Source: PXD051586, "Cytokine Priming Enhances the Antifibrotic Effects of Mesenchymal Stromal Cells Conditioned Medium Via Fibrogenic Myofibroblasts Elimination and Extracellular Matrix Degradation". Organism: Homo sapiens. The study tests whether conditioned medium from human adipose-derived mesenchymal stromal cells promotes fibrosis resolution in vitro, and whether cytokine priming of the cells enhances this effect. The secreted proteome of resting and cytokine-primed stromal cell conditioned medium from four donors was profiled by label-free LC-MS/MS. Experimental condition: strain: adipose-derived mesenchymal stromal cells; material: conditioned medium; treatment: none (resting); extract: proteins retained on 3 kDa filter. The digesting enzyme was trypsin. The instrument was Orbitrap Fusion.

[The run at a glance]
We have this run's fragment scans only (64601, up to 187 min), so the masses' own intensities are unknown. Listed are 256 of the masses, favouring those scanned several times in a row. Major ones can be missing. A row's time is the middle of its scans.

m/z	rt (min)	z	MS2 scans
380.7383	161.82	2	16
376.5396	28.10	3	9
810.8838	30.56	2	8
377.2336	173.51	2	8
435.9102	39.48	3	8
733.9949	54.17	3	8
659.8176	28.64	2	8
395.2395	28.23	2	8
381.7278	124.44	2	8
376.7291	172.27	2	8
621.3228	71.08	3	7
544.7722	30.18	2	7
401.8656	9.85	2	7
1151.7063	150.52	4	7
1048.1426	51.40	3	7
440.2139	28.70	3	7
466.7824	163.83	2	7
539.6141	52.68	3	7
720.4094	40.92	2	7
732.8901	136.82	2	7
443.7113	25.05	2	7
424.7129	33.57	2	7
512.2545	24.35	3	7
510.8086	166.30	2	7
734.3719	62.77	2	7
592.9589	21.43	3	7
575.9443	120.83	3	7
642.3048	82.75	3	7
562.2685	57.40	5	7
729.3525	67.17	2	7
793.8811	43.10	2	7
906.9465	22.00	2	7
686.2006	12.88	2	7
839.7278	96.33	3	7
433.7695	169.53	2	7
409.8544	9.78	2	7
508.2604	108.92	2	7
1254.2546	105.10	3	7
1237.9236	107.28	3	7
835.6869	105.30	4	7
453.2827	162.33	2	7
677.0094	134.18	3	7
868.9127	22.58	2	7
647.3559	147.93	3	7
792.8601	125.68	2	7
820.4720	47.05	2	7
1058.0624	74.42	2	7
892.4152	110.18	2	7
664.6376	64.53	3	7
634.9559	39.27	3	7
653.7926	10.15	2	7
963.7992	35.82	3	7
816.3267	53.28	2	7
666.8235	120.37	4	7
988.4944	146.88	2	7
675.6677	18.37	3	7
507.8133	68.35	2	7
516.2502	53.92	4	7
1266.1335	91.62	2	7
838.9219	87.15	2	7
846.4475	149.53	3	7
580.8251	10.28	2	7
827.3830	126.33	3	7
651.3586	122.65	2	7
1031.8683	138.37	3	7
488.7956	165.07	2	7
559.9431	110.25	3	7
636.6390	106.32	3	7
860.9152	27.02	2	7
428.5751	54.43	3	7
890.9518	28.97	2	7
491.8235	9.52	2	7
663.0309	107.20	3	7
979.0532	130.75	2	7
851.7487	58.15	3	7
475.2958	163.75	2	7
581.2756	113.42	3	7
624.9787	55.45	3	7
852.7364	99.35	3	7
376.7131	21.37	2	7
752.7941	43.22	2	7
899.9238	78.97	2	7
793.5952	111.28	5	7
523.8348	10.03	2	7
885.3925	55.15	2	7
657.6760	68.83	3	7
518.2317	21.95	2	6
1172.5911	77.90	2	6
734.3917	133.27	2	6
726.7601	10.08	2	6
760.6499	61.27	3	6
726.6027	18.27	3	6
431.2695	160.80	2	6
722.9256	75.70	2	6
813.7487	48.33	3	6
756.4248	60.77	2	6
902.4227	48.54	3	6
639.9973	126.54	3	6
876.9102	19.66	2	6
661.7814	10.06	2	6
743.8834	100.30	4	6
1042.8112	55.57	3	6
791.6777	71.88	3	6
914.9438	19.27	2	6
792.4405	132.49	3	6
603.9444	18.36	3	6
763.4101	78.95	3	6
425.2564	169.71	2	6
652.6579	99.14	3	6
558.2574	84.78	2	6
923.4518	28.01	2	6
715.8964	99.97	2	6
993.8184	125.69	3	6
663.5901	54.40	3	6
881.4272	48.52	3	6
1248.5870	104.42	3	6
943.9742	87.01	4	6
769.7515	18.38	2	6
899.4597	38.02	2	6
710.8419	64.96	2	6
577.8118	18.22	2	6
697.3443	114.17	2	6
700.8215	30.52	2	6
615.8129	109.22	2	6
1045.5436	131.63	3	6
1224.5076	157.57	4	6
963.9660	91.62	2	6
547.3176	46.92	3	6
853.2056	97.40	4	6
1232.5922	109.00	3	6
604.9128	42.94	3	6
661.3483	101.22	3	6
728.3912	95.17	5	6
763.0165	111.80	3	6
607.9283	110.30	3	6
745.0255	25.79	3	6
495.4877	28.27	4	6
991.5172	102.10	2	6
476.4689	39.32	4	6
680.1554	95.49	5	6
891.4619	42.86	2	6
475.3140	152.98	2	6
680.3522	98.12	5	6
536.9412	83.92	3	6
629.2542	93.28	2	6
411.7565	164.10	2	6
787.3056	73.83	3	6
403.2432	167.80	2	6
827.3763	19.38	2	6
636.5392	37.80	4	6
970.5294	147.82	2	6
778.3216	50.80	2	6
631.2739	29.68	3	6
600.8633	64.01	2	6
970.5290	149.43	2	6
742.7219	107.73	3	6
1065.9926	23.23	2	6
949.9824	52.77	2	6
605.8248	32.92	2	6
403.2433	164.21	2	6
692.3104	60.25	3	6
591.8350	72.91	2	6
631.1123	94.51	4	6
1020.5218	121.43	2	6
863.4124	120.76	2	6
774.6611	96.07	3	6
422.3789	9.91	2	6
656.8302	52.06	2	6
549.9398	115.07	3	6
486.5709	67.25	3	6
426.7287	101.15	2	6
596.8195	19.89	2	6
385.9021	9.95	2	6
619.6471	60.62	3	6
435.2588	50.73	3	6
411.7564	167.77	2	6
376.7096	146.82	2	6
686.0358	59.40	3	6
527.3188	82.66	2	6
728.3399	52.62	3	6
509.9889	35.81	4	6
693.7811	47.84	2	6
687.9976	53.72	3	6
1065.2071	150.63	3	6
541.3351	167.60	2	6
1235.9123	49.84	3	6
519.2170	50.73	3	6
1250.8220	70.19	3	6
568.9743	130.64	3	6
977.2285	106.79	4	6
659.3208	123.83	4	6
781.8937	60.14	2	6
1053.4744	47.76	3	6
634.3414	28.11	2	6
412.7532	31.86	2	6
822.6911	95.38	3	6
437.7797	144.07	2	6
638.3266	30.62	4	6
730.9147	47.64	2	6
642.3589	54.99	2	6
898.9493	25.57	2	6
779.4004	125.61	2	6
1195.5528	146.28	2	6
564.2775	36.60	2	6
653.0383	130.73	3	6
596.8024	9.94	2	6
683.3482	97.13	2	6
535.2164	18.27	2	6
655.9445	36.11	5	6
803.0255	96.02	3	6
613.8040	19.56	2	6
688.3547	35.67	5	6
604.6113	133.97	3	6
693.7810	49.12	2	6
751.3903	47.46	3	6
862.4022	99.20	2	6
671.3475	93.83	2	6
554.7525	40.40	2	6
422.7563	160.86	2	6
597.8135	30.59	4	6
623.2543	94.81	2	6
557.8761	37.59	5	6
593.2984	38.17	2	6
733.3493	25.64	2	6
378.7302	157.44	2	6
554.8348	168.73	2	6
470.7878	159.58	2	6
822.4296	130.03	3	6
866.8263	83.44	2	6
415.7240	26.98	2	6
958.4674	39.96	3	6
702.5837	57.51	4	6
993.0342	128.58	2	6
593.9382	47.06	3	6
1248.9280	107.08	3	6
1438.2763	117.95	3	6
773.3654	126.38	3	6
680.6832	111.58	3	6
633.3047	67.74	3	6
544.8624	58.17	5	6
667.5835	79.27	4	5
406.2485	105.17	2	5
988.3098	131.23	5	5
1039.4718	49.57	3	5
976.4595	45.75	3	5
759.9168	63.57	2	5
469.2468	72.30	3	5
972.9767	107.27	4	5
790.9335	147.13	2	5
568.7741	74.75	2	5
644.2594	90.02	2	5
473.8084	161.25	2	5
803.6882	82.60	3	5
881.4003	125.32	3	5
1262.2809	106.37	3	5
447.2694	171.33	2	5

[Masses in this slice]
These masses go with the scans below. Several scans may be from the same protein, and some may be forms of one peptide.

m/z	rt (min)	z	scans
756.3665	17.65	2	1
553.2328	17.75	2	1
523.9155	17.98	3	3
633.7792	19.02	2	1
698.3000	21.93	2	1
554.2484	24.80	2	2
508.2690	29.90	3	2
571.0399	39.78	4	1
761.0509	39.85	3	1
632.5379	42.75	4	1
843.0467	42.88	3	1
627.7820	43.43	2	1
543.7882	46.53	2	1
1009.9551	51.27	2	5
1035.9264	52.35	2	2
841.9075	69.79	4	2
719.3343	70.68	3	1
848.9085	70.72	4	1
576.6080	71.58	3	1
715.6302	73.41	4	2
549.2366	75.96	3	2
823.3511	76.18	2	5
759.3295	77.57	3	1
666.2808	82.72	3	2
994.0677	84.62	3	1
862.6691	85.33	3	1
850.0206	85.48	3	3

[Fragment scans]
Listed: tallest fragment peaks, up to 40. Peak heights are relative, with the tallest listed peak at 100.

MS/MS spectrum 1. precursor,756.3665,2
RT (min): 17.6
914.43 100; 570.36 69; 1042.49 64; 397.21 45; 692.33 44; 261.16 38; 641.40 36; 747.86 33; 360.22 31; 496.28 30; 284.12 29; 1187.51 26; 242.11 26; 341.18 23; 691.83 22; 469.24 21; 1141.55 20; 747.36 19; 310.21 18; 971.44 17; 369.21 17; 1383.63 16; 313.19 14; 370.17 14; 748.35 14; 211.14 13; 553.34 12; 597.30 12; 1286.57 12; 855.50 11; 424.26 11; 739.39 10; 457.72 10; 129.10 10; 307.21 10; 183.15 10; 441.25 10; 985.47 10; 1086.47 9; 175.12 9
Potential peptides:
1) KPVTDAENC[Carboxymethyl]HLAR - 99%
Marked peaks: y1 (175.12) | b3-H2O (307.21) | p-H2O^2 (747.36) | p-NH3^2 (747.86) | y8 (971.44) | y9 (1086.47) | y10 (1187.51) | y11 (1286.57) | y12 (1383.63)

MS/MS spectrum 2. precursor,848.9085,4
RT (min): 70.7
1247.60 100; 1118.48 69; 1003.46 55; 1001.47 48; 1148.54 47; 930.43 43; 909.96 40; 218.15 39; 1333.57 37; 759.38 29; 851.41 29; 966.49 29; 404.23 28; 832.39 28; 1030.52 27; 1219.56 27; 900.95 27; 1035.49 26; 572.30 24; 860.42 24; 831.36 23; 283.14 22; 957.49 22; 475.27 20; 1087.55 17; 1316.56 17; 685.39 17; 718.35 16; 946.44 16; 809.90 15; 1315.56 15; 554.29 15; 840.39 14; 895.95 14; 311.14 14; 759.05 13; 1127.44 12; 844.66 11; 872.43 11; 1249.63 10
Potential peptides:
1) [Formyl]-C[Carboxymethyl]LVEKGDVAFVKDQTVIQNTDGNNNEAWAK - 30%
Marked peaks: y2 (218.15) | y3 (404.23) | y4 (475.27) | y6 (718.35) | b20^3 (759.05) | b20^3 iso1 (759.38) | b14^2 (809.90) | b7 (831.36) | y7 (832.39) | p-NH3^4 (844.66) | b15-H2O^2 (851.41) | b15^2 (860.42) | b16-H2O^2 (900.95) | b16^2 (909.96) | b8 (930.43) | y8 (946.44) | b17-H2O^2 (957.49) | b17^2 (966.49) | b9 (1001.47) | y9 (1003.46) | b18^2 (1030.52) | b19^2 (1087.55) | y10 (1118.48) | b10 (1148.54) | y11 (1219.56) | b11 (1247.60) | y12-H2O (1315.56) | y12-NH3 (1316.56) | y12 (1333.57)

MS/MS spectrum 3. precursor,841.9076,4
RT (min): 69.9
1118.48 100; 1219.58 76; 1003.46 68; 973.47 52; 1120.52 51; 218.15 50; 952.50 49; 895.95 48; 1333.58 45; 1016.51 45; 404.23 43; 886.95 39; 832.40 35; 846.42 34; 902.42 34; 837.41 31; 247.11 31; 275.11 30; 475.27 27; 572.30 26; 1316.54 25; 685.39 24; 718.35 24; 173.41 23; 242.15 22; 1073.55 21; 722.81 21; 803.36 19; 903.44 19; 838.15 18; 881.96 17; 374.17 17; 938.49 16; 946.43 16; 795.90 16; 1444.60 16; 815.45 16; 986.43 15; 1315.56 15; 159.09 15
Potential peptides:
1) C[Carboxymethyl]LVEKGDVAFVKDQTVIQNTDGNNNEAWAK - 99%
Marked peaks: imm(W) (159.09) | y2 (218.15) | internal IQ (242.15) | a2 (247.11) | b2 (275.11) | b3 (374.17) | y3 (404.23) | y4 (475.27) | y6 (718.35) | y13-NH3^2 (722.81) | b14^2 (795.90) | b7 (803.36) | y7 (832.40) | y15^2 (837.41) | b15^2 (846.42) | b16-H2O^2 (886.95) | b16^2 (895.95) | b8 (902.42) | y8 (946.43) | b17^2 (952.50) | b9 (973.47) | y9-NH3 (986.43) | y9 (1003.46) | b18^2 (1016.51) | b19^2 (1073.55) | y10 (1118.48) | y12-H2O (1315.56) | y12-NH3 (1316.54) | y12 (1333.58) | y13-NH3 (1444.60)

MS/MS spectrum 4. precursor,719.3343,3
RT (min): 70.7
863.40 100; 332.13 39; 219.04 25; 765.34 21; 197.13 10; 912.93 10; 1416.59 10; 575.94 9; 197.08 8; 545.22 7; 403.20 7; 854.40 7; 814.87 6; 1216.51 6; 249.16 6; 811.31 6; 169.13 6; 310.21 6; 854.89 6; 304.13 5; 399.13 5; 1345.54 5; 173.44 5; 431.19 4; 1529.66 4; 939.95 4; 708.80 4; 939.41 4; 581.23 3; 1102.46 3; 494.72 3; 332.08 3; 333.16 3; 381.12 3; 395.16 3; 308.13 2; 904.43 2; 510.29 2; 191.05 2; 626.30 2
Potential peptides:
1) C[Carboxymethyl]GLVPVLAENYKTEGESC[Carboxymethyl]K - 99%
Marked peaks: internal VP-CO (169.13) | a2 (191.05) | internal VP (197.13) | b2 (219.04) | a3 (304.13) | y2 (308.13) | internal LVP (310.21) | b3 (332.13) | y3 (395.16) | a4 (403.20) | b4 (431.19) | internal PVLAE (510.29) | y5 (581.23) | y12^2 (708.80) | y13^2 (765.34) | y7 (811.31) | y14^2 (814.87) | y15-H2O^2 (854.40) | y15-NH3^2 (854.89) | y15^2 (863.40) | y16-NH3^2 (904.43) | y16^2 (912.93) | y8 (939.41) | y9 (1102.46) | y10 (1216.51) | y11 (1345.54) | y12 (1416.59) | y13 (1529.66)

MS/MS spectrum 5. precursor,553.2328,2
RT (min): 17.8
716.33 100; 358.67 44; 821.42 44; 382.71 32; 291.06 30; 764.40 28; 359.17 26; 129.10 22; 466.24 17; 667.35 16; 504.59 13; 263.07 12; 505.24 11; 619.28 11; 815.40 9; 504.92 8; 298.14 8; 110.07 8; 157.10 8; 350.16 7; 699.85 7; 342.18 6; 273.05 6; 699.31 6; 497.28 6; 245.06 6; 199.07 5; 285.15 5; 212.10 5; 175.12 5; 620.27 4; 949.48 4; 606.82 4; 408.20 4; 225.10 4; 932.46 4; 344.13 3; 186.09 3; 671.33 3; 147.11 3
Potential peptides:
1) EC[Carboxymethyl]VPNSNER - 99%
Marked peaks: y1 (175.12) | internal PN (212.10) | a2 (263.07) | b2-H2O (273.05) | b2 (291.06) | y6-NH3^2 (350.16) | y6^2 (358.67) | y7^2 (408.20) | y5 (619.28) | y6-NH3 (699.31) | y6 (716.33) | y7 (815.40)

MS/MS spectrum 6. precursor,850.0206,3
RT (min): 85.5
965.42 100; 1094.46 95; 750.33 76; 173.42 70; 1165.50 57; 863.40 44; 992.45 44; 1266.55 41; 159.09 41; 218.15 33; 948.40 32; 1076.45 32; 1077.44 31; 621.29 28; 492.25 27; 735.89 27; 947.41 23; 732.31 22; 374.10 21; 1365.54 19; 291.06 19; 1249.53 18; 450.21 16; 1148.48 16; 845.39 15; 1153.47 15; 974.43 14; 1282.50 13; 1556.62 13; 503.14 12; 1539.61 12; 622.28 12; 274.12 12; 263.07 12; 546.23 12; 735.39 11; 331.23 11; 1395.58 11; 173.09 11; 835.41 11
Potential peptides:
1) WSGFSGGAIEC[Carboxymethyl]ETAENTEEC[Carboxymethyl]IAK - 99%
Marked peaks: imm(W) (159.09) | internal TA (173.09) | y2 (218.15) | internal EC[Carboxymethyl]-CO (263.07) | b2 (274.12) | internal EC[Carboxymethyl] (291.06) | y3 (331.23) | y4 (492.25) | y5 (621.29) | b8-H2O (732.31) | b8 (750.33) | a9 (835.41) | b9-H2O (845.39) | b9 (863.40) | y8-H2O (947.41) | y8-NH3 (948.40) | y8 (965.42) | b10-H2O (974.43) | b10 (992.45) | y9-H2O (1076.45) | y9-NH3 (1077.44) | y9 (1094.46) | y10-NH3 (1148.48) | b11 (1153.47) | y10 (1165.50) | y11-NH3 (1249.53) | y11 (1266.55) | b12 (1282.50) | b13-H2O (1365.54) | y12 (1395.58) | y13 (1556.62)

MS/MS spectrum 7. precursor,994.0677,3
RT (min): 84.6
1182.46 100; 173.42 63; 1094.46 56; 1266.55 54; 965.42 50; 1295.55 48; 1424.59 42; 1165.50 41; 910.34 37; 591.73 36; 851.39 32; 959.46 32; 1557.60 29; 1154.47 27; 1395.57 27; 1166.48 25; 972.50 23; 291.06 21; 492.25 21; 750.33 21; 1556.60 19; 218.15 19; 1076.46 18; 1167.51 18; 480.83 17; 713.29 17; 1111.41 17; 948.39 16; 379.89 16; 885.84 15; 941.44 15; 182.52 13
Compared with scan 6, this peptide measures about 432.14 Da heavier. Recurring here: that scan's y2, y4, y8, y9, y10, y11, y12 and y13. Shifted by that mass: that scan's b8 to 1182.46 (b11 here), b9 to 1295.55 (b12 here), b10 to 1424.59 (b13 here).
Potential peptides:
1) C[Carboxymethyl]DRWSGFSGGAIEC[Carboxymethyl]ETAENTEEC[Carboxymethyl]IAK - 99%
Marked peaks: y2 (218.15) | internal EC[Carboxymethyl] (291.06) | y4 (492.25) | b11^2 (591.73) | y6 (750.33) | y7 (851.39) | b7 (910.34) | y8-NH3 (948.39) | y8 (965.42) | y9-H2O (1076.46) | y9 (1094.46) | b10 (1111.41) | y10 (1165.50) | b11 (1182.46) | y11 (1266.55) | b12 (1295.55) | y12 (1395.57) | b13 (1424.59) | y13 (1556.60) | y13 iso1 (1557.60)

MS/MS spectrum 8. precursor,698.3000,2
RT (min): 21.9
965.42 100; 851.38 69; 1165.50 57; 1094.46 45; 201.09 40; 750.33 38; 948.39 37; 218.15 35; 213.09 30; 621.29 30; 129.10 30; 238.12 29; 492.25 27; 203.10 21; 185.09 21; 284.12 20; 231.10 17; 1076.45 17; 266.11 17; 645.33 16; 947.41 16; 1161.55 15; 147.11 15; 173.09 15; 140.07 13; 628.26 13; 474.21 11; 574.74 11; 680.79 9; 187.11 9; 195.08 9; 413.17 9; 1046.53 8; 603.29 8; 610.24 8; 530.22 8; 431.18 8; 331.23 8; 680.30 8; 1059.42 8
Compared with scan 6, this peptide measures about 1152.45 Da lighter. Shared peaks include scan 6's y2, y3, y4, y5, y8, y9 and y10.
Potential peptides:
1) ETAENTEEC[Carboxymethyl]IAK - 99%
Marked peaks: y1-H2O (129.10) | y1 (147.11) | internal TA (173.09) | internal AE (201.09) | a2 (203.10) | b2-H2O (213.09) | y2 (218.15) | b2 (231.10) | b3-H2O (284.12) | y3 (331.23) | b4-H2O (413.17) | b4 (431.18) | y8-H2O^2 (474.21) | y4 (492.25) | y10-NH3^2 (574.74) | y5 (621.29) | b6-H2O (628.26) | y6 (750.33) | y7 (851.38) | y8-H2O (947.41) | y8-NH3 (948.39) | y8 (965.42) | y9-H2O (1076.45) | y9 (1094.46) | y10 (1165.50)

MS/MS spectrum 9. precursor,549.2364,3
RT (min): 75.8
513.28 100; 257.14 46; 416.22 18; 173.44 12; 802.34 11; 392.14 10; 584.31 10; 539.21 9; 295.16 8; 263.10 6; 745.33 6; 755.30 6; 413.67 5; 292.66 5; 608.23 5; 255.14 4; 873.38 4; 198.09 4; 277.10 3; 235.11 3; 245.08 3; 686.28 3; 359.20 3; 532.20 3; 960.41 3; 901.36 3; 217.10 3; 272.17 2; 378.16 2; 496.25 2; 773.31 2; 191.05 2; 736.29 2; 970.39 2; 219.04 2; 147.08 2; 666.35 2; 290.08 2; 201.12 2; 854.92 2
Potential peptides:
1) FDEFFSAGC[Carboxymethyl]APGSPR - 99%
Marked peaks: internal GC[Carboxymethyl]-CO (191.05) | internal GC[Carboxymethyl] (219.04) | a2 (235.11) | internal DE (245.08) | y2-NH3 (255.14) | y5^2 (257.14) | b2 (263.10) | y2 (272.17) | internal AGC[Carboxymethyl] (290.08) | y6^2 (292.66) | y3 (359.20) | b3 (392.14) | y4 (416.22) | y5-NH3 (496.25) | y5 (513.28) | b4 (539.21) | y6 (584.31) | b5 (686.28) | y7 (745.33) | b6-H2O (755.30) | b6 (773.31) | y8 (802.34) | y9 (873.38) | b8 (901.36) | y10 (960.41)

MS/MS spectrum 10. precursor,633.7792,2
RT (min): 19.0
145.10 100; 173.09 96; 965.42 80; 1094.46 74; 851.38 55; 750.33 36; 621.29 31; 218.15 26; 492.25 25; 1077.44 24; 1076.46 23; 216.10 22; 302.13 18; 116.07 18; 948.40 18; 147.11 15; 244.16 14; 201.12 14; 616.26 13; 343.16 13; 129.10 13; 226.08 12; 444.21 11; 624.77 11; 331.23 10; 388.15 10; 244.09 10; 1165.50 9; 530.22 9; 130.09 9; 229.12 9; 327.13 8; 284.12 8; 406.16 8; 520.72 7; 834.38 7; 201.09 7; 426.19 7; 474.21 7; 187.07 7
Relative to scan 8, this peptide measures about 129.04 Da lighter. The peaks in common include that scan's y3, y4, y5, y6, y7, y8, y9 and y10. Moved by the same mass: that scan's b4 to 302.13 (b3 here).
Potential peptides:
1) TAENTEEC[Carboxymethyl]IAK - 99%
Marked peaks: y1-H2O (129.10) | y1-NH3 (130.09) | a2 (145.10) | y1 (147.11) | b2 (173.09) | internal AE (201.09) | y2-NH3 (201.12) | internal NT (216.10) | y2 (218.15) | internal EN-H2O (226.08) | internal EN (244.09) | b3-H2O (284.12) | b3 (302.13) | y3 (331.23) | y7^2 (426.19) | y8-H2O^2 (474.21) | y4 (492.25) | y5 (621.29) | p-H2O^2 (624.77) | y6 (750.33) | y7 (851.38) | y8-NH3 (948.40) | y8 (965.42) | y9-H2O (1076.46) | y9-NH3 (1077.44) | y9 (1094.46) | y10 (1165.50)

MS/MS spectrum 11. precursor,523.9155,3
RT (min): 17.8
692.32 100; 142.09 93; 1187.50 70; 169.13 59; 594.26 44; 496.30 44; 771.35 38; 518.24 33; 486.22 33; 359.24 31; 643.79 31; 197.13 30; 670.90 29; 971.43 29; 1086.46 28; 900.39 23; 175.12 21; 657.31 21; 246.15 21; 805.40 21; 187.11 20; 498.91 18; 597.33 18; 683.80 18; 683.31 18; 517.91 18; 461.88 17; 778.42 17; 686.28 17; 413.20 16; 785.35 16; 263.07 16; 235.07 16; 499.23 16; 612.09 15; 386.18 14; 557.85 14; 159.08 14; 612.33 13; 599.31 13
Compared with scan 1, the neutral mass is about 58.01 Da heavier. Shared peaks include that scan's y1, y8, y9 and y10.
Potential peptides:
1) K[Carboxymethyl]PVTDAENC[Carboxymethyl]HLAR - 75%
Marked peaks: internal PV-CO (169.13) | y1 (175.12) | internal PV (197.13) | y2 (246.15) | y3 (359.24) | y6^2 (386.18) | internal PVTD (413.20) | y12^3 (461.88) | y8^2 (486.22) | p-H2O^3 (517.91) | p-NH3^3 (518.24) | y10^2 (594.26) | b5 (599.31) | y11^2 (643.79) | y5 (657.31) | y12-H2O^2 (683.31) | y12-NH3^2 (683.80) | y12^2 (692.32) | y6 (771.35) | y7 (900.39) | y8 (971.43) | y9 (1086.46) | y10 (1187.50)

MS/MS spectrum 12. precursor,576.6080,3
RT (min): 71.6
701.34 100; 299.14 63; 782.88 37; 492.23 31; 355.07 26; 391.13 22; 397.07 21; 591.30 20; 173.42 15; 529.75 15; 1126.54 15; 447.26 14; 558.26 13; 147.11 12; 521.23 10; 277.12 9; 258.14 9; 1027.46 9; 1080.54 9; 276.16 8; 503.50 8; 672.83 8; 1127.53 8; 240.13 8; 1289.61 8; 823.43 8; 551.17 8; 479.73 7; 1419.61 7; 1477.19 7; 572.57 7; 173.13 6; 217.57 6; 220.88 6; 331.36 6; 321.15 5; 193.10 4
Potential peptides:
1) YYGYTGAFRC[Carboxymethyl]LVEK - 99%
Marked peaks: y1 (147.11) | y2-H2O (258.14) | y2 (276.16) | a2 (299.14) | y10^2 (591.30) | y11^2 (672.83) | y12^2 (701.34) | y13^2 (782.88) | y9 (1080.54)

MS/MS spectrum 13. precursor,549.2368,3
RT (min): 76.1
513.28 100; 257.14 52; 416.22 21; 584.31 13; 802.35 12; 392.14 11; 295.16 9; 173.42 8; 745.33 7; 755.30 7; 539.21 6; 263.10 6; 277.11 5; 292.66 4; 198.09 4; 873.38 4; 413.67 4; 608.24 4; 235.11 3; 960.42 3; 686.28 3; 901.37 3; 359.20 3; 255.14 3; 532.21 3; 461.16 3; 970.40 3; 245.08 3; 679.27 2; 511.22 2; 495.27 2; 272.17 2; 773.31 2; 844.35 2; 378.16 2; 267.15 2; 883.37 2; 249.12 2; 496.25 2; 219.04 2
Same precursor as scan 9 and at about the same time. The peaks in common include scan 9's y5, y5^2, y6, y6^2, y7, y8, y9 and y10.
Potential peptides:
1) FDEFFSAGC[Carboxymethyl]APGSPR - 99%
Marked peaks: internal GC[Carboxymethyl] (219.04) | a2 (235.11) | internal DE (245.08) | y2-NH3 (255.14) | y5^2 (257.14) | b2 (263.10) | y2 (272.17) | y6^2 (292.66) | y3 (359.20) | b3 (392.14) | y4 (416.22) | y5-H2O (495.27) | y5-NH3 (496.25) | a4 (511.22) | y5 (513.28) | b4 (539.21) | y6 (584.31) | b5 (686.28) | y7 (745.33) | b6-H2O (755.30) | b6 (773.31) | y8 (802.35) | b7 (844.35) | y9 (873.38) | b8 (901.37) | y10 (960.42)

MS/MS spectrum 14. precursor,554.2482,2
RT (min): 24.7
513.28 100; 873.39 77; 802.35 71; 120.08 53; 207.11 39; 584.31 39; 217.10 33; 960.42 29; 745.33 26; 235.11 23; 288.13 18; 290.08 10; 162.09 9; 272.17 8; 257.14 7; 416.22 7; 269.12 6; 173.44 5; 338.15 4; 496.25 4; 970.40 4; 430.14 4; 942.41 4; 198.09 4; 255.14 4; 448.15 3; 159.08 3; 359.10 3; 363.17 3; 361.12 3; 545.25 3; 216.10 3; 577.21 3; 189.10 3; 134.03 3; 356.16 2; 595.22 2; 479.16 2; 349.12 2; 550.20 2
Compared with scan 9, the neutral mass is about 538.21 Da lighter. Shared peaks include that scan's y4, y5, y5^2, y6, y7, y8, y9 and y10. Shifted by that mass: scan 9's b6 to 235.11 (b2 here).
Potential peptides:
1) FSAGC[Carboxymethyl]APGSPR - 99%
Marked peaks: imm(F) (120.08) | internal SA (159.08) | internal SAG-H2O (198.09) | a2 (207.11) | internal SAG (216.10) | b2-H2O (217.10) | b2 (235.11) | y2-NH3 (255.14) | y5^2 (257.14) | y2 (272.17) | b3-H2O (288.13) | internal AGC[Carboxymethyl] (290.08) | internal AGC[Carboxymethyl]A (361.12) | b4 (363.17) | y4 (416.22) | y5-NH3 (496.25) | y5 (513.28) | p-H2O^2 (545.25) | b6-H2O (577.21) | y6 (584.31) | b6 (595.22) | y7 (745.33) | y8 (802.35) | y9 (873.39) | y10-H2O (942.41) | y10 (960.42)

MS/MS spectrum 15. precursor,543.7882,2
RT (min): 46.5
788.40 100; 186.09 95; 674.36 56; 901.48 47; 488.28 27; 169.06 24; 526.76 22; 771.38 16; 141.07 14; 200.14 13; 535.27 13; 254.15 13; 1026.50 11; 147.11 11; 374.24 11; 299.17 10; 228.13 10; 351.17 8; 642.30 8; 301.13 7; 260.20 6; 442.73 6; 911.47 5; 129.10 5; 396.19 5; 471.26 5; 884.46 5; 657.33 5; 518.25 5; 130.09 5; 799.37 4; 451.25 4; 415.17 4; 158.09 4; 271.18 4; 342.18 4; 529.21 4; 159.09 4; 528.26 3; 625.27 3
Potential peptides:
1) ANINWNNLK - 99%
Marked peaks: y1-H2O (129.10) | y1-NH3 (130.09) | y1 (147.11) | a2 (158.09) | imm(W) (159.09) | b2-NH3 (169.06) | b2 (186.09) | internal NI-CO (200.14) | internal NI (228.13) | y2 (260.20) | a3 (271.18) | b3 (299.17) | internal NW (301.13) | internal NIN (342.18) | y3 (374.24) | b4-NH3 (396.19) | internal NWN (415.17) | y7-NH3^2 (442.73) | y7^2 (451.25) | y4-NH3 (471.26) | y4 (488.28) | internal NINW (528.26) | internal NWNN (529.21) | p-NH3^2 (535.27) | y5-NH3 (657.33) | y5 (674.36) | y6-NH3 (771.38) | y6 (788.40) | y7-NH3 (884.46) | y7 (901.48)

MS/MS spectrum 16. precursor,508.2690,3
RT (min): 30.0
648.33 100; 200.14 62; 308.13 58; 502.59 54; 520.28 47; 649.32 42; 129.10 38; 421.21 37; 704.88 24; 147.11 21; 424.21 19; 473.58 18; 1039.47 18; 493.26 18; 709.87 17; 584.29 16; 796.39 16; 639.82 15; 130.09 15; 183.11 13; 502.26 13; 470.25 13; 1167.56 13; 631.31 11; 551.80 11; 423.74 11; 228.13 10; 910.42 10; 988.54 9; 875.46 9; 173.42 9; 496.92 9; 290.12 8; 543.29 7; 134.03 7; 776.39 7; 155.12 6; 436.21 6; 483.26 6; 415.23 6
Potential peptides:
1) NLKKENFEVLC[Carboxymethyl]K - 99%
Marked peaks: y1-H2O (129.10) | y1-NH3 (130.09) | y1 (147.11) | a2 (200.14) | b2 (228.13) | y2-H2O (290.12) | y2 (308.13) | y3 (421.21) | y11^3 (470.25) | b8-H2O^2 (493.26) | b8^2 (502.26) | p-NH3^3 (502.59) | y4 (520.28) | b9-NH3^2 (543.29) | b9^2 (551.80) | y9^2 (584.29) | y5-H2O (631.31) | y10-NH3^2 (639.82) | y10^2 (648.33) | y5 (649.32) | y11^2 (704.88) | y6 (796.39) | y7 (910.42) | y8 (1039.47) | y9 (1167.56)

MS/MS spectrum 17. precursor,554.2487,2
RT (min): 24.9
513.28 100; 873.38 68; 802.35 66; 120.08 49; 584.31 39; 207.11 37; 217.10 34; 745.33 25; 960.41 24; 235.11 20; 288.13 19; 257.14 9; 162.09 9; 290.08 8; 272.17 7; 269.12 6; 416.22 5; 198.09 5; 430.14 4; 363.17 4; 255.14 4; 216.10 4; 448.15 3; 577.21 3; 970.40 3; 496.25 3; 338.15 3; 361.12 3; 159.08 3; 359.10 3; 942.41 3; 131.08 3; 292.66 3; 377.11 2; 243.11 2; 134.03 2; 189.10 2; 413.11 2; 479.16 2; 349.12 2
Same precursor as scan 14 and at about the same time. Shared peaks include scan 14's y4, y5, y5^2, y6, y7, y8, y9 and y10.
Potential peptides:
1) FSAGC[Carboxymethyl]APGSPR - 99%
Marked peaks: imm(F) (120.08) | internal SA-CO (131.08) | internal SA (159.08) | internal SAG-H2O (198.09) | a2 (207.11) | internal SAG (216.10) | b2-H2O (217.10) | b2 (235.11) | y2-NH3 (255.14) | y5^2 (257.14) | y2 (272.17) | b3-H2O (288.13) | internal AGC[Carboxymethyl] (290.08) | y6^2 (292.66) | internal AGC[Carboxymethyl]A (361.12) | b4 (363.17) | internal SAGC[Carboxymethyl] (377.11) | y4 (416.22) | y5-NH3 (496.25) | y5 (513.28) | b6-H2O (577.21) | y6 (584.31) | y7 (745.33) | y8 (802.35) | y9 (873.38) | y10-H2O (942.41) | y10 (960.41)

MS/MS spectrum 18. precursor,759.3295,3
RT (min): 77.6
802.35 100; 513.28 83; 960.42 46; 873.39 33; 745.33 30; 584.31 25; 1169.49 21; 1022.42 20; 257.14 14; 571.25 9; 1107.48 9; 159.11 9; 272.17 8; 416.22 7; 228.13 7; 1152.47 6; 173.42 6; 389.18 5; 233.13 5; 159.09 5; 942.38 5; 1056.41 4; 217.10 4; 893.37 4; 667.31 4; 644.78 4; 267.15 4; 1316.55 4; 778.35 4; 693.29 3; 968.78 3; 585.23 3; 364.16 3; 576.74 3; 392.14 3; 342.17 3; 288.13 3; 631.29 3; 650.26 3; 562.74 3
Relative to scan 13, this peptide measures about 630.28 Da heavier. The peaks in common include that scan's y4, y5, y5^2, y6, y7, y8, y9 and y10. Shifted by that mass: scan 13's b2 to 893.37 (b7 here), b3 to 1022.42 (b8 here), b4 to 1169.49 (b9 here), b5 to 1316.55 (b10 here).
Potential peptides:
1) INNC[Carboxymethyl]KFDEFFSAGC[Carboxymethyl]APGSPR - 99%
Marked peaks: b2 (228.13) | y5^2 (257.14) | y2 (272.17) | b3 (342.17) | y7-H2O^2 (364.16) | internal FDE (392.14) | y4 (416.22) | y5 (513.28) | y6 (584.31) | b5 (631.29) | b10-NH3^2 (650.26) | b11-H2O^2 (693.29) | y7 (745.33) | b6 (778.35) | y8 (802.35) | y9 (873.39) | b7 (893.37) | y10 (960.42) | b8 (1022.42) | y11 (1107.48) | b9-NH3 (1152.47) | b9 (1169.49) | b10 (1316.55)

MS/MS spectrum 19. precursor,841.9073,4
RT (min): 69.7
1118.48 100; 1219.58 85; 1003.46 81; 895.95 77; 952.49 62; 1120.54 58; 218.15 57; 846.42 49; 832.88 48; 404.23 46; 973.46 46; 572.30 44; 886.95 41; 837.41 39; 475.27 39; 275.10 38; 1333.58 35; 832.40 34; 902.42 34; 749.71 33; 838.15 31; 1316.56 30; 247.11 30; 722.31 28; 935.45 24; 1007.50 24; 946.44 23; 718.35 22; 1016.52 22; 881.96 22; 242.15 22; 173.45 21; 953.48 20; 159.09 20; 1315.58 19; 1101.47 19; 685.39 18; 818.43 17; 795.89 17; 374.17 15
Same precursor as scan 3 and at about the same time. Recurring here: that scan's y3, y4, y6, y7, y8, y9, y10 and y12.
Potential peptides:
1) C[Carboxymethyl]LVEKGDVAFVKDQTVIQNTDGNNNEAWAK - 99%
Marked peaks: imm(W) (159.09) | y2 (218.15) | internal IQ (242.15) | a2 (247.11) | b2 (275.10) | b3 (374.17) | y3 (404.23) | y4 (475.27) | y6 (718.35) | y13-H2O^2 (722.31) | b20^3 (749.71) | b14^2 (795.89) | y7 (832.40) | b15^2 (846.42) | b16-H2O^2 (886.95) | b16^2 (895.95) | b8 (902.42) | y8 (946.44) | b17^2 (952.49) | b9 (973.46) | y9 (1003.46) | b18^2 (1016.52) | y10-NH3 (1101.47) | y10 (1118.48) | b10 (1120.54) | y12-H2O (1315.58) | y12-NH3 (1316.56) | y12 (1333.58)

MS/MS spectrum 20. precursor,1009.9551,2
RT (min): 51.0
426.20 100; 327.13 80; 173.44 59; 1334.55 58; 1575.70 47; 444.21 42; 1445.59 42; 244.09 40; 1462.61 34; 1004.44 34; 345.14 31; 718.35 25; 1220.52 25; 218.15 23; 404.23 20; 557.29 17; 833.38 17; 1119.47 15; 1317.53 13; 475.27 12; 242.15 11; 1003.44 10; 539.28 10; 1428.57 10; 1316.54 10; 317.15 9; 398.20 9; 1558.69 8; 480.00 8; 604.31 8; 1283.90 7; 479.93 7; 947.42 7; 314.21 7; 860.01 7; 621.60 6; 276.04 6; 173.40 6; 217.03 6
Relative to scan 19, this peptide measures about 1345.70 Da lighter. Recurring here: that scan's y2, y3, y4 and y6.
Potential peptides:
1) DQTVIQNTDGNN[Deamidated]NEAWAK - 85%
2) DQTVIQNTDGNNN[Deamidated]EAWAK - 5%
These differ only in where the modification sits.
Marked peaks under the best match: y2 (218.15) | internal IQ (242.15) | b2 (244.09) | internal TVI (314.21) | a3 (317.15) | b3-H2O (327.13) | b3 (345.14) | y3 (404.23) | b4-H2O (426.20) | b4 (444.21) | y4 (475.27) | b5-H2O (539.28) | b5 (557.29) | y5 (604.31) | y6 (718.35) | y7 (833.38) | y8 (947.42) | y9 (1004.44) | y10 (1119.47) | y11 (1220.52) | y12-H2O (1316.54) | y12-NH3 (1317.53) | y12 (1334.55) | y13-NH3 (1445.59) | y13 (1462.61) | y14-NH3 (1558.69) | y14 (1575.70)

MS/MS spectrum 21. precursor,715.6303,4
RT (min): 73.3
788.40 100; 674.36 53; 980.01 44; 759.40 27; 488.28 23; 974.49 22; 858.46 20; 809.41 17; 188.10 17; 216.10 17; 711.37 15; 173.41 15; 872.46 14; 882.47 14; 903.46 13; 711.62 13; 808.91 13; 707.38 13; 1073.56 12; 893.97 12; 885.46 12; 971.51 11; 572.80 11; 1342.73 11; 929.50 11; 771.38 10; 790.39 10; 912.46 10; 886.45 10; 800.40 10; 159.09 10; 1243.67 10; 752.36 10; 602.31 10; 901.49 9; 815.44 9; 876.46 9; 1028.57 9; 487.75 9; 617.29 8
Relative to scan 15, this peptide measures about 1772.93 Da heavier. The peaks in common include that scan's y4, y5, y6 and y7.
Potential peptides:
1) NTPEKGYLAVAVVKTSDANINWNNLK - 90%
Marked peaks: imm(W) (159.09) | a2 (188.10) | b2 (216.10) | b9^2 (487.75) | y4 (488.28) | b11^2 (572.80) | y5 (674.36) | p-NH3^4 (711.37) | p-NH3^4 iso1 (711.62) | y6-NH3 (771.38) | y6 (788.40) | y14-NH3^2 (800.40) | y15^2 (858.46) | y16^2 (893.97) | y7 (901.49) | b8 (903.46) | b9 (974.49) | b19^2 (980.01) | b10 (1073.56) | b12 (1243.67) | b13 (1342.73)

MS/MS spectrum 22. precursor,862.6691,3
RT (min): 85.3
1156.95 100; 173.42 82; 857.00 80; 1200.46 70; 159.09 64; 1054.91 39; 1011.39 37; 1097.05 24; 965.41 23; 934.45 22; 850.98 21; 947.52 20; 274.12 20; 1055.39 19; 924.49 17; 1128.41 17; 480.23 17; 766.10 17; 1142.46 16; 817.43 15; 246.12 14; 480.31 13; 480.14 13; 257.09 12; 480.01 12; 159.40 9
Potential peptides:
1) WSGFSGGAIEC[Carboxymethyl]ETAENTEEC[Carboxymethyl]IAK + a calcium ion in place of two protons (+37.947 Da) (site open) - 40%
Marked peaks: imm(W) (159.09) | a2 (246.12) | b2 (274.12) | p-NH3^3 (857.00) | y8 (965.41) | y18^2 (1011.39) | y19^2 (1054.91) | y21^2 (1156.95) | y22^2 (1200.46)

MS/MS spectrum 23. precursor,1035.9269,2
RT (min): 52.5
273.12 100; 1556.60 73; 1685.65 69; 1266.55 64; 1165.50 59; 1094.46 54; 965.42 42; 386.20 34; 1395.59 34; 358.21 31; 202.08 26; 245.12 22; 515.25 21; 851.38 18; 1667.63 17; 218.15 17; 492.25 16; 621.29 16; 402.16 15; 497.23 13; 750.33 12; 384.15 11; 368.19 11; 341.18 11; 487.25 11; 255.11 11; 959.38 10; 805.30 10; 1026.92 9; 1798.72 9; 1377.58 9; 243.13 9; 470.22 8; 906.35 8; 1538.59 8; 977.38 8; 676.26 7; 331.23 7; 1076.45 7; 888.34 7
Compared with scan 6, the neutral mass is about 477.20 Da lighter. Recurring here: scan 6's y4, y5, y8, y9, y10, y11, y12 and y13. Moved by the same mass: scan 6's b8 to 273.12 (b4 here), b9 to 386.20 (b5 here), b10 to 515.25 (b6 here), b11 to 676.26 (b7 here), b12 to 805.30 (b8 here).
Potential peptides:
1) SGGAIEC[Carboxymethyl]ETAENTEEC[Carboxymethyl]IAK - 99%
Marked peaks: b3 (202.08) | y2 (218.15) | internal IE (243.13) | a4 (245.12) | b4-H2O (255.11) | b4 (273.12) | y3 (331.23) | a5 (358.21) | b5-H2O (368.19) | b5 (386.20) | a6 (487.25) | y4 (492.25) | b6-H2O (497.23) | b6 (515.25) | y5 (621.29) | b7 (676.26) | y6 (750.33) | b8 (805.30) | y7 (851.38) | b9-H2O (888.34) | b9 (906.35) | b10-H2O (959.38) | y8 (965.42) | b10 (977.38) | p-H2O^2 (1026.92) | y9-H2O (1076.45) | y9 (1094.46) | y10 (1165.50) | y11 (1266.55) | y12-H2O (1377.58) | y12 (1395.59) | y13-H2O (1538.59) | y13 (1556.60) | y14-H2O (1667.63) | y14 (1685.65) | y15 (1798.72)

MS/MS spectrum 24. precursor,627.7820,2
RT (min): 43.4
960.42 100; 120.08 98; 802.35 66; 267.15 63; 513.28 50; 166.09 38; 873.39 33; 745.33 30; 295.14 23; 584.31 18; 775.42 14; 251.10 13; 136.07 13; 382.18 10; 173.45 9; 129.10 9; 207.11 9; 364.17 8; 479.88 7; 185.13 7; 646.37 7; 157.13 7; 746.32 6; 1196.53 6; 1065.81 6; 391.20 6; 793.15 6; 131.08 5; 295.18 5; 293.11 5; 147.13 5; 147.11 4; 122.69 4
Compared with scan 17, the neutral mass is about 147.07 Da heavier. Shared peaks include scan 17's y5, y6, y7, y8, y9 and y10. Shifted by that mass: scan 17's b2 to 382.18 (b3 here).
Potential peptides:
1) FFSAGC[Carboxymethyl]APGSPR - 99%
Marked peaks: imm(F) (120.08) | a2 (267.15) | b2 (295.14) | b3-H2O (364.17) | b3 (382.18) | y5 (513.28) | y6 (584.31) | y7 (745.33) | y8 (802.35) | y9 (873.39) | y10 (960.42)

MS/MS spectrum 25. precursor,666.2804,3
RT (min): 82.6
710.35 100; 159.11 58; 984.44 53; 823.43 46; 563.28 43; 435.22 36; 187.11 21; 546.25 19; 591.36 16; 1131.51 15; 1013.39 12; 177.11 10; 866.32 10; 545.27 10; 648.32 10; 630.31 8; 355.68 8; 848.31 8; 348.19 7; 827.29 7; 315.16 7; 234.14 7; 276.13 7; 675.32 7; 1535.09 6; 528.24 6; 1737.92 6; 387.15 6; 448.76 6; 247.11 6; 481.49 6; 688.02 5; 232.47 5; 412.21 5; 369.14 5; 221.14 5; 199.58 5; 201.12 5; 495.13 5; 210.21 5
Potential peptides:
1) SVTDC[Carboxymethyl]TSNFC[Carboxymethyl]LFQSNSK - 99%
Marked peaks: a2 (159.11) | b2 (187.11) | internal VT (201.12) | y2 (234.14) | internal FQ (276.13) | y3 (348.19) | y6^2 (355.68) | y4 (435.22) | y5-H2O (545.27) | y5-NH3 (546.25) | y5 (563.28) | y6 (710.35) | y7 (823.43) | b8-H2O (848.31) | b8 (866.32) | y8 (984.44) | b9 (1013.39) | y9 (1131.51)

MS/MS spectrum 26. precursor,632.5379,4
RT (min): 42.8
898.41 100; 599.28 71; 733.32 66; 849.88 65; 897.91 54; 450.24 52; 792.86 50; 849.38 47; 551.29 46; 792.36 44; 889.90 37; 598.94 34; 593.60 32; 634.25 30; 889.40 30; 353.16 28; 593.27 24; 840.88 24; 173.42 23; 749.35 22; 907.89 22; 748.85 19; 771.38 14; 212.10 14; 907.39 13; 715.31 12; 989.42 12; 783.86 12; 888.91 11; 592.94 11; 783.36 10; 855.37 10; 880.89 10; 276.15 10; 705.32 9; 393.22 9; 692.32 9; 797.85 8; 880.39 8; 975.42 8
Potential peptides:
1) GTGKEC[Carboxymethyl]VPNSNERYYGYTGAFR - 90%
Marked peaks: internal PN (212.10) | y5^2 (276.15) | y3 (393.22) | y4 (450.24) | y5 (551.29) | y15^3 (598.94) | y15^3 iso1 (599.28) | b6 (634.25) | a7 (705.32) | b7-H2O (715.31) | b7 (733.32) | y12^2 (748.85) | y12^2 iso1 (749.35) | y7 (771.38) | y13-H2O^2 (783.36) | y13-H2O^2 iso1 (783.86) | y13^2 (792.36) | y13^2 iso1 (792.86) | y14-NH3^2 (840.88) | y14^2 (849.38) | y14^2 iso1 (849.88) | y15-H2O^2 (888.91) | y15-NH3^2 (889.40) | y15-NH3^2 iso1 (889.90) | y15^2 (897.91) | y15^2 iso1 (898.41) | b16^2 (907.39) | b16^2 iso1 (907.89)

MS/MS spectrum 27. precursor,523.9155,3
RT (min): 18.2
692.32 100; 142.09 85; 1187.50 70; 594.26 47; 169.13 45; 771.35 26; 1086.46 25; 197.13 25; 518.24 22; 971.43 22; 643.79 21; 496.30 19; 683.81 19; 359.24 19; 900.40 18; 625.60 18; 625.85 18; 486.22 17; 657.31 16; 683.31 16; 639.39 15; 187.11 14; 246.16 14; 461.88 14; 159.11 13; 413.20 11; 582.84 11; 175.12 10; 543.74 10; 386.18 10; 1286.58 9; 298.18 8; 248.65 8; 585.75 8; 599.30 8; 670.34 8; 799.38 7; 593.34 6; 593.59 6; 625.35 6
Relative to scan 1, this peptide measures about 58.01 Da heavier. Shared peaks include scan 1's y1, y8, y9, y10 and y11.
Potential peptides:
1) K[Carboxymethyl]PVTDAENC[Carboxymethyl]HLAR - 75%
Marked peaks: a1 (159.11) | internal PV-CO (169.13) | y1 (175.12) | internal PV (197.13) | y2 (246.16) | y4^2 (248.65) | internal PVT (298.18) | y3 (359.24) | y6^2 (386.18) | internal PVTD (413.20) | y12^3 (461.88) | y8^2 (486.22) | y4 (496.30) | p-NH3^3 (518.24) | y9^2 (543.74) | y10-NH3^2 (585.75) | y10^2 (594.26) | b5 (599.30) | y11^2 (643.79) | y5 (657.31) | b6 (670.34) | y12-H2O^2 (683.31) | y12-NH3^2 (683.81) | y12^2 (692.32) | y6 (771.35) | b7 (799.38) | y7 (900.40) | y8 (971.43) | y9 (1086.46) | y10 (1187.50) | y11 (1286.58)

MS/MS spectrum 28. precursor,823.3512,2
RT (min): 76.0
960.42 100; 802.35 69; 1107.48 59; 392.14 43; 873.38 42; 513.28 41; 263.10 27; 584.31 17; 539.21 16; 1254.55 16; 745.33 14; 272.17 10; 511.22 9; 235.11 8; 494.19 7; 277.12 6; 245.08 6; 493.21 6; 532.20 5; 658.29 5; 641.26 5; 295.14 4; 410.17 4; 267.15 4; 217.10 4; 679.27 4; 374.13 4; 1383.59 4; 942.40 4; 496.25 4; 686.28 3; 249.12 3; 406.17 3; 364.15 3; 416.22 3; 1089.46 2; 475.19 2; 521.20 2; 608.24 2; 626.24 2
The same neutral mass as scan 9, in a different charge state and at about the same time. Recurring here: scan 9's y2, y4, y5, y6, y7, y8, y9 and y10.
Potential peptides:
1) FDEFFSAGC[Carboxymethyl]APGSPR - 99%
Marked peaks: a2 (235.11) | internal DE (245.08) | internal EF-CO (249.12) | b2 (263.10) | internal FF-CO (267.15) | y2 (272.17) | internal EF (277.12) | internal FF (295.14) | a3 (364.15) | b3-H2O (374.13) | b3 (392.14) | y4 (416.22) | y5-NH3 (496.25) | a4 (511.22) | y5 (513.28) | b4-H2O (521.20) | b4 (539.21) | y6 (584.31) | a5 (658.29) | b5 (686.28) | y7 (745.33) | y8 (802.35) | y9 (873.38) | y10-H2O (942.40) | y10 (960.42) | y11-H2O (1089.46) | y11 (1107.48) | y12 (1254.55) | y13 (1383.59)

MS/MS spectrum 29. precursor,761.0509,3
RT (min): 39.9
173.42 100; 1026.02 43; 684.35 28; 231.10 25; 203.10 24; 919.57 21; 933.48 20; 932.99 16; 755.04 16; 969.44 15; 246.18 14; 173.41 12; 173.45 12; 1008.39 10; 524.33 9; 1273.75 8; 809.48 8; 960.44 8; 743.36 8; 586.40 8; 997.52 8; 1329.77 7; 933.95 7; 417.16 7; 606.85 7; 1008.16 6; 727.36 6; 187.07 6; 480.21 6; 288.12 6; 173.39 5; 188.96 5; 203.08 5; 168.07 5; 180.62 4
Potential peptides:
1) TEGESC[Carboxymethyl]KNTPEKGYLAVAVVK - 90%
Marked peaks: internal EG (187.07) | a2 (203.10) | b2 (231.10) | y2 (246.18) | b3 (288.12) | b4 (417.16) | y10^2 (524.33) | y6 (586.40) | y19^3 (684.35) | p-H2O^3 (755.04) | y9 (919.57) | y17^2 (932.99) | b18-NH3^2 (960.44) | y18^2 (997.52) | b9 (1008.39) | y19^2 (1026.02) | y12 (1273.75)

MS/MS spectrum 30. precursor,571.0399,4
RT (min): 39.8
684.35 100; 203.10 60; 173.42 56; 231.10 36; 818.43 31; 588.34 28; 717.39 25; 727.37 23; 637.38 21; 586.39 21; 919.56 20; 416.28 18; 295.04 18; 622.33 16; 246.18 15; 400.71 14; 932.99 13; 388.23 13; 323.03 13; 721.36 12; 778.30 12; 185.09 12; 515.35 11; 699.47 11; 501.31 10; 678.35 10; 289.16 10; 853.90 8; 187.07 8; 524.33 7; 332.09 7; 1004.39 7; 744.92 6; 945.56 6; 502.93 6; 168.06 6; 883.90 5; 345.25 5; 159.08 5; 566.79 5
The same neutral mass as scan 29, in a different charge state and at about the same time. The peaks in common include scan 29's b2, y2, y6, y9, y10^2, y17^2 and y19^3.
Potential peptides:
1) TEGESC[Carboxymethyl]KNTPEKGYLAVAVVK - 99%
Marked peaks: internal EG-CO (159.08) | internal EG (187.07) | a2 (203.10) | b2 (231.10) | y2 (246.18) | y3 (345.25) | y4 (416.28) | y5 (515.35) | y10^2 (524.33) | p-NH3^4 (566.79) | y6 (586.39) | y17^3 (622.33) | y12^2 (637.38) | y19^3 (684.35) | y7 (699.47) | y20^3 (727.37) | y14^2 (744.92) | b16^2 (883.90) | y9 (919.56) | y17^2 (932.99)
Probable second peptide in the scan: C[Carboxymethyl]C[Carboxymethyl]TESLVNR, charge 2, m/z 570.74; its peaks: y2 (289.16) | b2 (323.03) | y3 (388.23) | y4 (501.31) | y5 (588.34) | y6 (717.39) | y7 (818.43)

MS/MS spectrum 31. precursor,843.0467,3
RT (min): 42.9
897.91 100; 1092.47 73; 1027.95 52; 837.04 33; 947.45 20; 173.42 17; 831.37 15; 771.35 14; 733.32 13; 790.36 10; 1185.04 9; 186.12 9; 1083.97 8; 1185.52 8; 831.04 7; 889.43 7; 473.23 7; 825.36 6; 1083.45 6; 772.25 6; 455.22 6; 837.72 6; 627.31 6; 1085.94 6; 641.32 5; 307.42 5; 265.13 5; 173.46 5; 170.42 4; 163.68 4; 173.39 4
Potential peptides:
1) GTGKEC[Carboxymethyl]VPNSNERYYGYTGAFR - 90%
Marked peaks: internal GK (186.12) | b5-H2O (455.22) | b5 (473.23) | y10^2 (627.31) | b7 (733.32) | y19^3 (771.35) | y20^3 (790.36) | p-H2O^3 (837.04) | y15^2 (897.91) | y16^2 (947.45) | y17^2 (1027.95) | y18^2 (1092.47) | y20^2 (1185.04)

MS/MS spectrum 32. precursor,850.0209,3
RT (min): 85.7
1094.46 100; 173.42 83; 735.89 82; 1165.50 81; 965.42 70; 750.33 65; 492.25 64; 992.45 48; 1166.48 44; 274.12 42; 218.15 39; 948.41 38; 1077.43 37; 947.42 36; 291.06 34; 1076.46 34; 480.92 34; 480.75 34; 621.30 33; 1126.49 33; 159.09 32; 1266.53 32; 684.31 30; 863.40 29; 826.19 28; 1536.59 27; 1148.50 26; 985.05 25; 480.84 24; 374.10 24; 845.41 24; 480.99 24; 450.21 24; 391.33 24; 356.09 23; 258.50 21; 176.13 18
Same precursor as scan 6 and at about the same time. Shared peaks include that scan's b10, y2, y4, y5, y8, y9, y10 and y11.
Potential peptides:
1) WSGFSGGAIEC[Carboxymethyl]ETAENTEEC[Carboxymethyl]IAK - 99%
Marked peaks: imm(W) (159.09) | y2 (218.15) | b2 (274.12) | internal EC[Carboxymethyl] (291.06) | y4 (492.25) | y5 (621.30) | b8 (750.33) | b9-H2O (845.41) | b9 (863.40) | y8-H2O (947.42) | y8-NH3 (948.41) | y8 (965.42) | b10 (992.45) | y9-H2O (1076.46) | y9-NH3 (1077.43) | y9 (1094.46) | y10-NH3 (1148.50) | y10 (1165.50) | y11 (1266.53)

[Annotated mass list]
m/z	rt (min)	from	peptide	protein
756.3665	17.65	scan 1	KPVTDAENC[Carboxymethyl]HLAR	TF of Bos taurus, a contaminant
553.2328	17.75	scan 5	EC[Carboxymethyl]VPNSNER	TF of Bos taurus, a contaminant
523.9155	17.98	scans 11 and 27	K[Carboxymethyl]PVTDAENC[Carboxymethyl]HLAR (uncertain)	TF of Bos taurus, a contaminant, if the peptide is right
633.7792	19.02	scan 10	TAENTEEC[Carboxymethyl]IAK	TF of Bos taurus, a contaminant
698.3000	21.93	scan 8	ETAENTEEC[Carboxymethyl]IAK	TF of Bos taurus, a contaminant
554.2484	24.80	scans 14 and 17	FSAGC[Carboxymethyl]APGSPR	TF of Bos taurus, a contaminant
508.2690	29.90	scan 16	NLKKENFEVLC[Carboxymethyl]K	TF of Bos taurus, a contaminant
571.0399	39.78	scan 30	TEGESC[Carboxymethyl]KNTPEKGYLAVAVVK	TF of Bos taurus, a contaminant
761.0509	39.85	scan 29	TEGESC[Carboxymethyl]KNTPEKGYLAVAVVK	TF of Bos taurus, a contaminant
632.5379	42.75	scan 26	GTGKEC[Carboxymethyl]VPNSNERYYGYTGAFR	TF of Bos taurus, a contaminant
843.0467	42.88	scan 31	GTGKEC[Carboxymethyl]VPNSNERYYGYTGAFR	TF of Bos taurus, a contaminant
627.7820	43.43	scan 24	FFSAGC[Carboxymethyl]APGSPR	TF of Bos taurus, a contaminant
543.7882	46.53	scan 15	ANINWNNLK	TF of Bos taurus, a contaminant
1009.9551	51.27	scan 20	DQTVIQNTDGNN[Deamidated]NEAWAK (site uncertain)	TF of Bos taurus, a contaminant
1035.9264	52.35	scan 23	SGGAIEC[Carboxymethyl]ETAENTEEC[Carboxymethyl]IAK	TF of Bos taurus, a contaminant
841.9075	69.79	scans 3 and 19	C[Carboxymethyl]LVEKGDVAFVKDQTVIQNTDGNNNEAWAK	TF of Bos taurus, a contaminant
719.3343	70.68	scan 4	C[Carboxymethyl]GLVPVLAENYKTEGESC[Carboxymethyl]K	TF of Bos taurus, a contaminant
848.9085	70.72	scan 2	[Formyl]-C[Carboxymethyl]LVEKGDVAFVKDQTVIQNTDGNNNEAWAK (only a guess)	TF of Bos taurus, a contaminant, if the peptide is right
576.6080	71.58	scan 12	YYGYTGAFRC[Carboxymethyl]LVEK	TF of Bos taurus, a contaminant
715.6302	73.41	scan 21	NTPEKGYLAVAVVKTSDANINWNNLK	TF of Bos taurus, a contaminant
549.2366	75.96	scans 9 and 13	FDEFFSAGC[Carboxymethyl]APGSPR	TF of Bos taurus, a contaminant
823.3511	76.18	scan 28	FDEFFSAGC[Carboxymethyl]APGSPR	TF of Bos taurus, a contaminant
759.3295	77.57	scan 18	INNC[Carboxymethyl]KFDEFFSAGC[Carboxymethyl]APGSPR	TF of Bos taurus, a contaminant
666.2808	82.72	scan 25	SVTDC[Carboxymethyl]TSNFC[Carboxymethyl]LFQSNSK	TF of Bos taurus, a contaminant
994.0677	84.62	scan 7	C[Carboxymethyl]DRWSGFSGGAIEC[Carboxymethyl]ETAENTEEC[Carboxymethyl]IAK	TF of Bos taurus, a contaminant
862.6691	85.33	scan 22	WSGFSGGAIEC[Carboxymethyl]ETAENTEEC[Carboxymethyl]IAK, carrying a calcium ion in place of two protons (+37.947 Da) at an undetermined site (only a guess)	TF of Bos taurus, a contaminant, if the peptide is right
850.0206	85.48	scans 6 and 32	WSGFSGGAIEC[Carboxymethyl]ETAENTEEC[Carboxymethyl]IAK	TF of Bos taurus, a contaminant

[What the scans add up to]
- Scans 1, 3, 4, 5, 6, 7, 8, 9, 10, 12, 13, 14, 15, 16, 17, 18, 19, 20, 21, 23, 24, 25, 26, 28, 29, 30, 31 and 32: 21 peptides of Serotransferrin (TF, Q29443, Bos taurus), a common contaminant. These scans cover residues 377-402, 424-468, 494-513, 527-590, 595-607 and 637-653 of its 704 residues. Scans 2, 11, 22 and 27 may belong here too.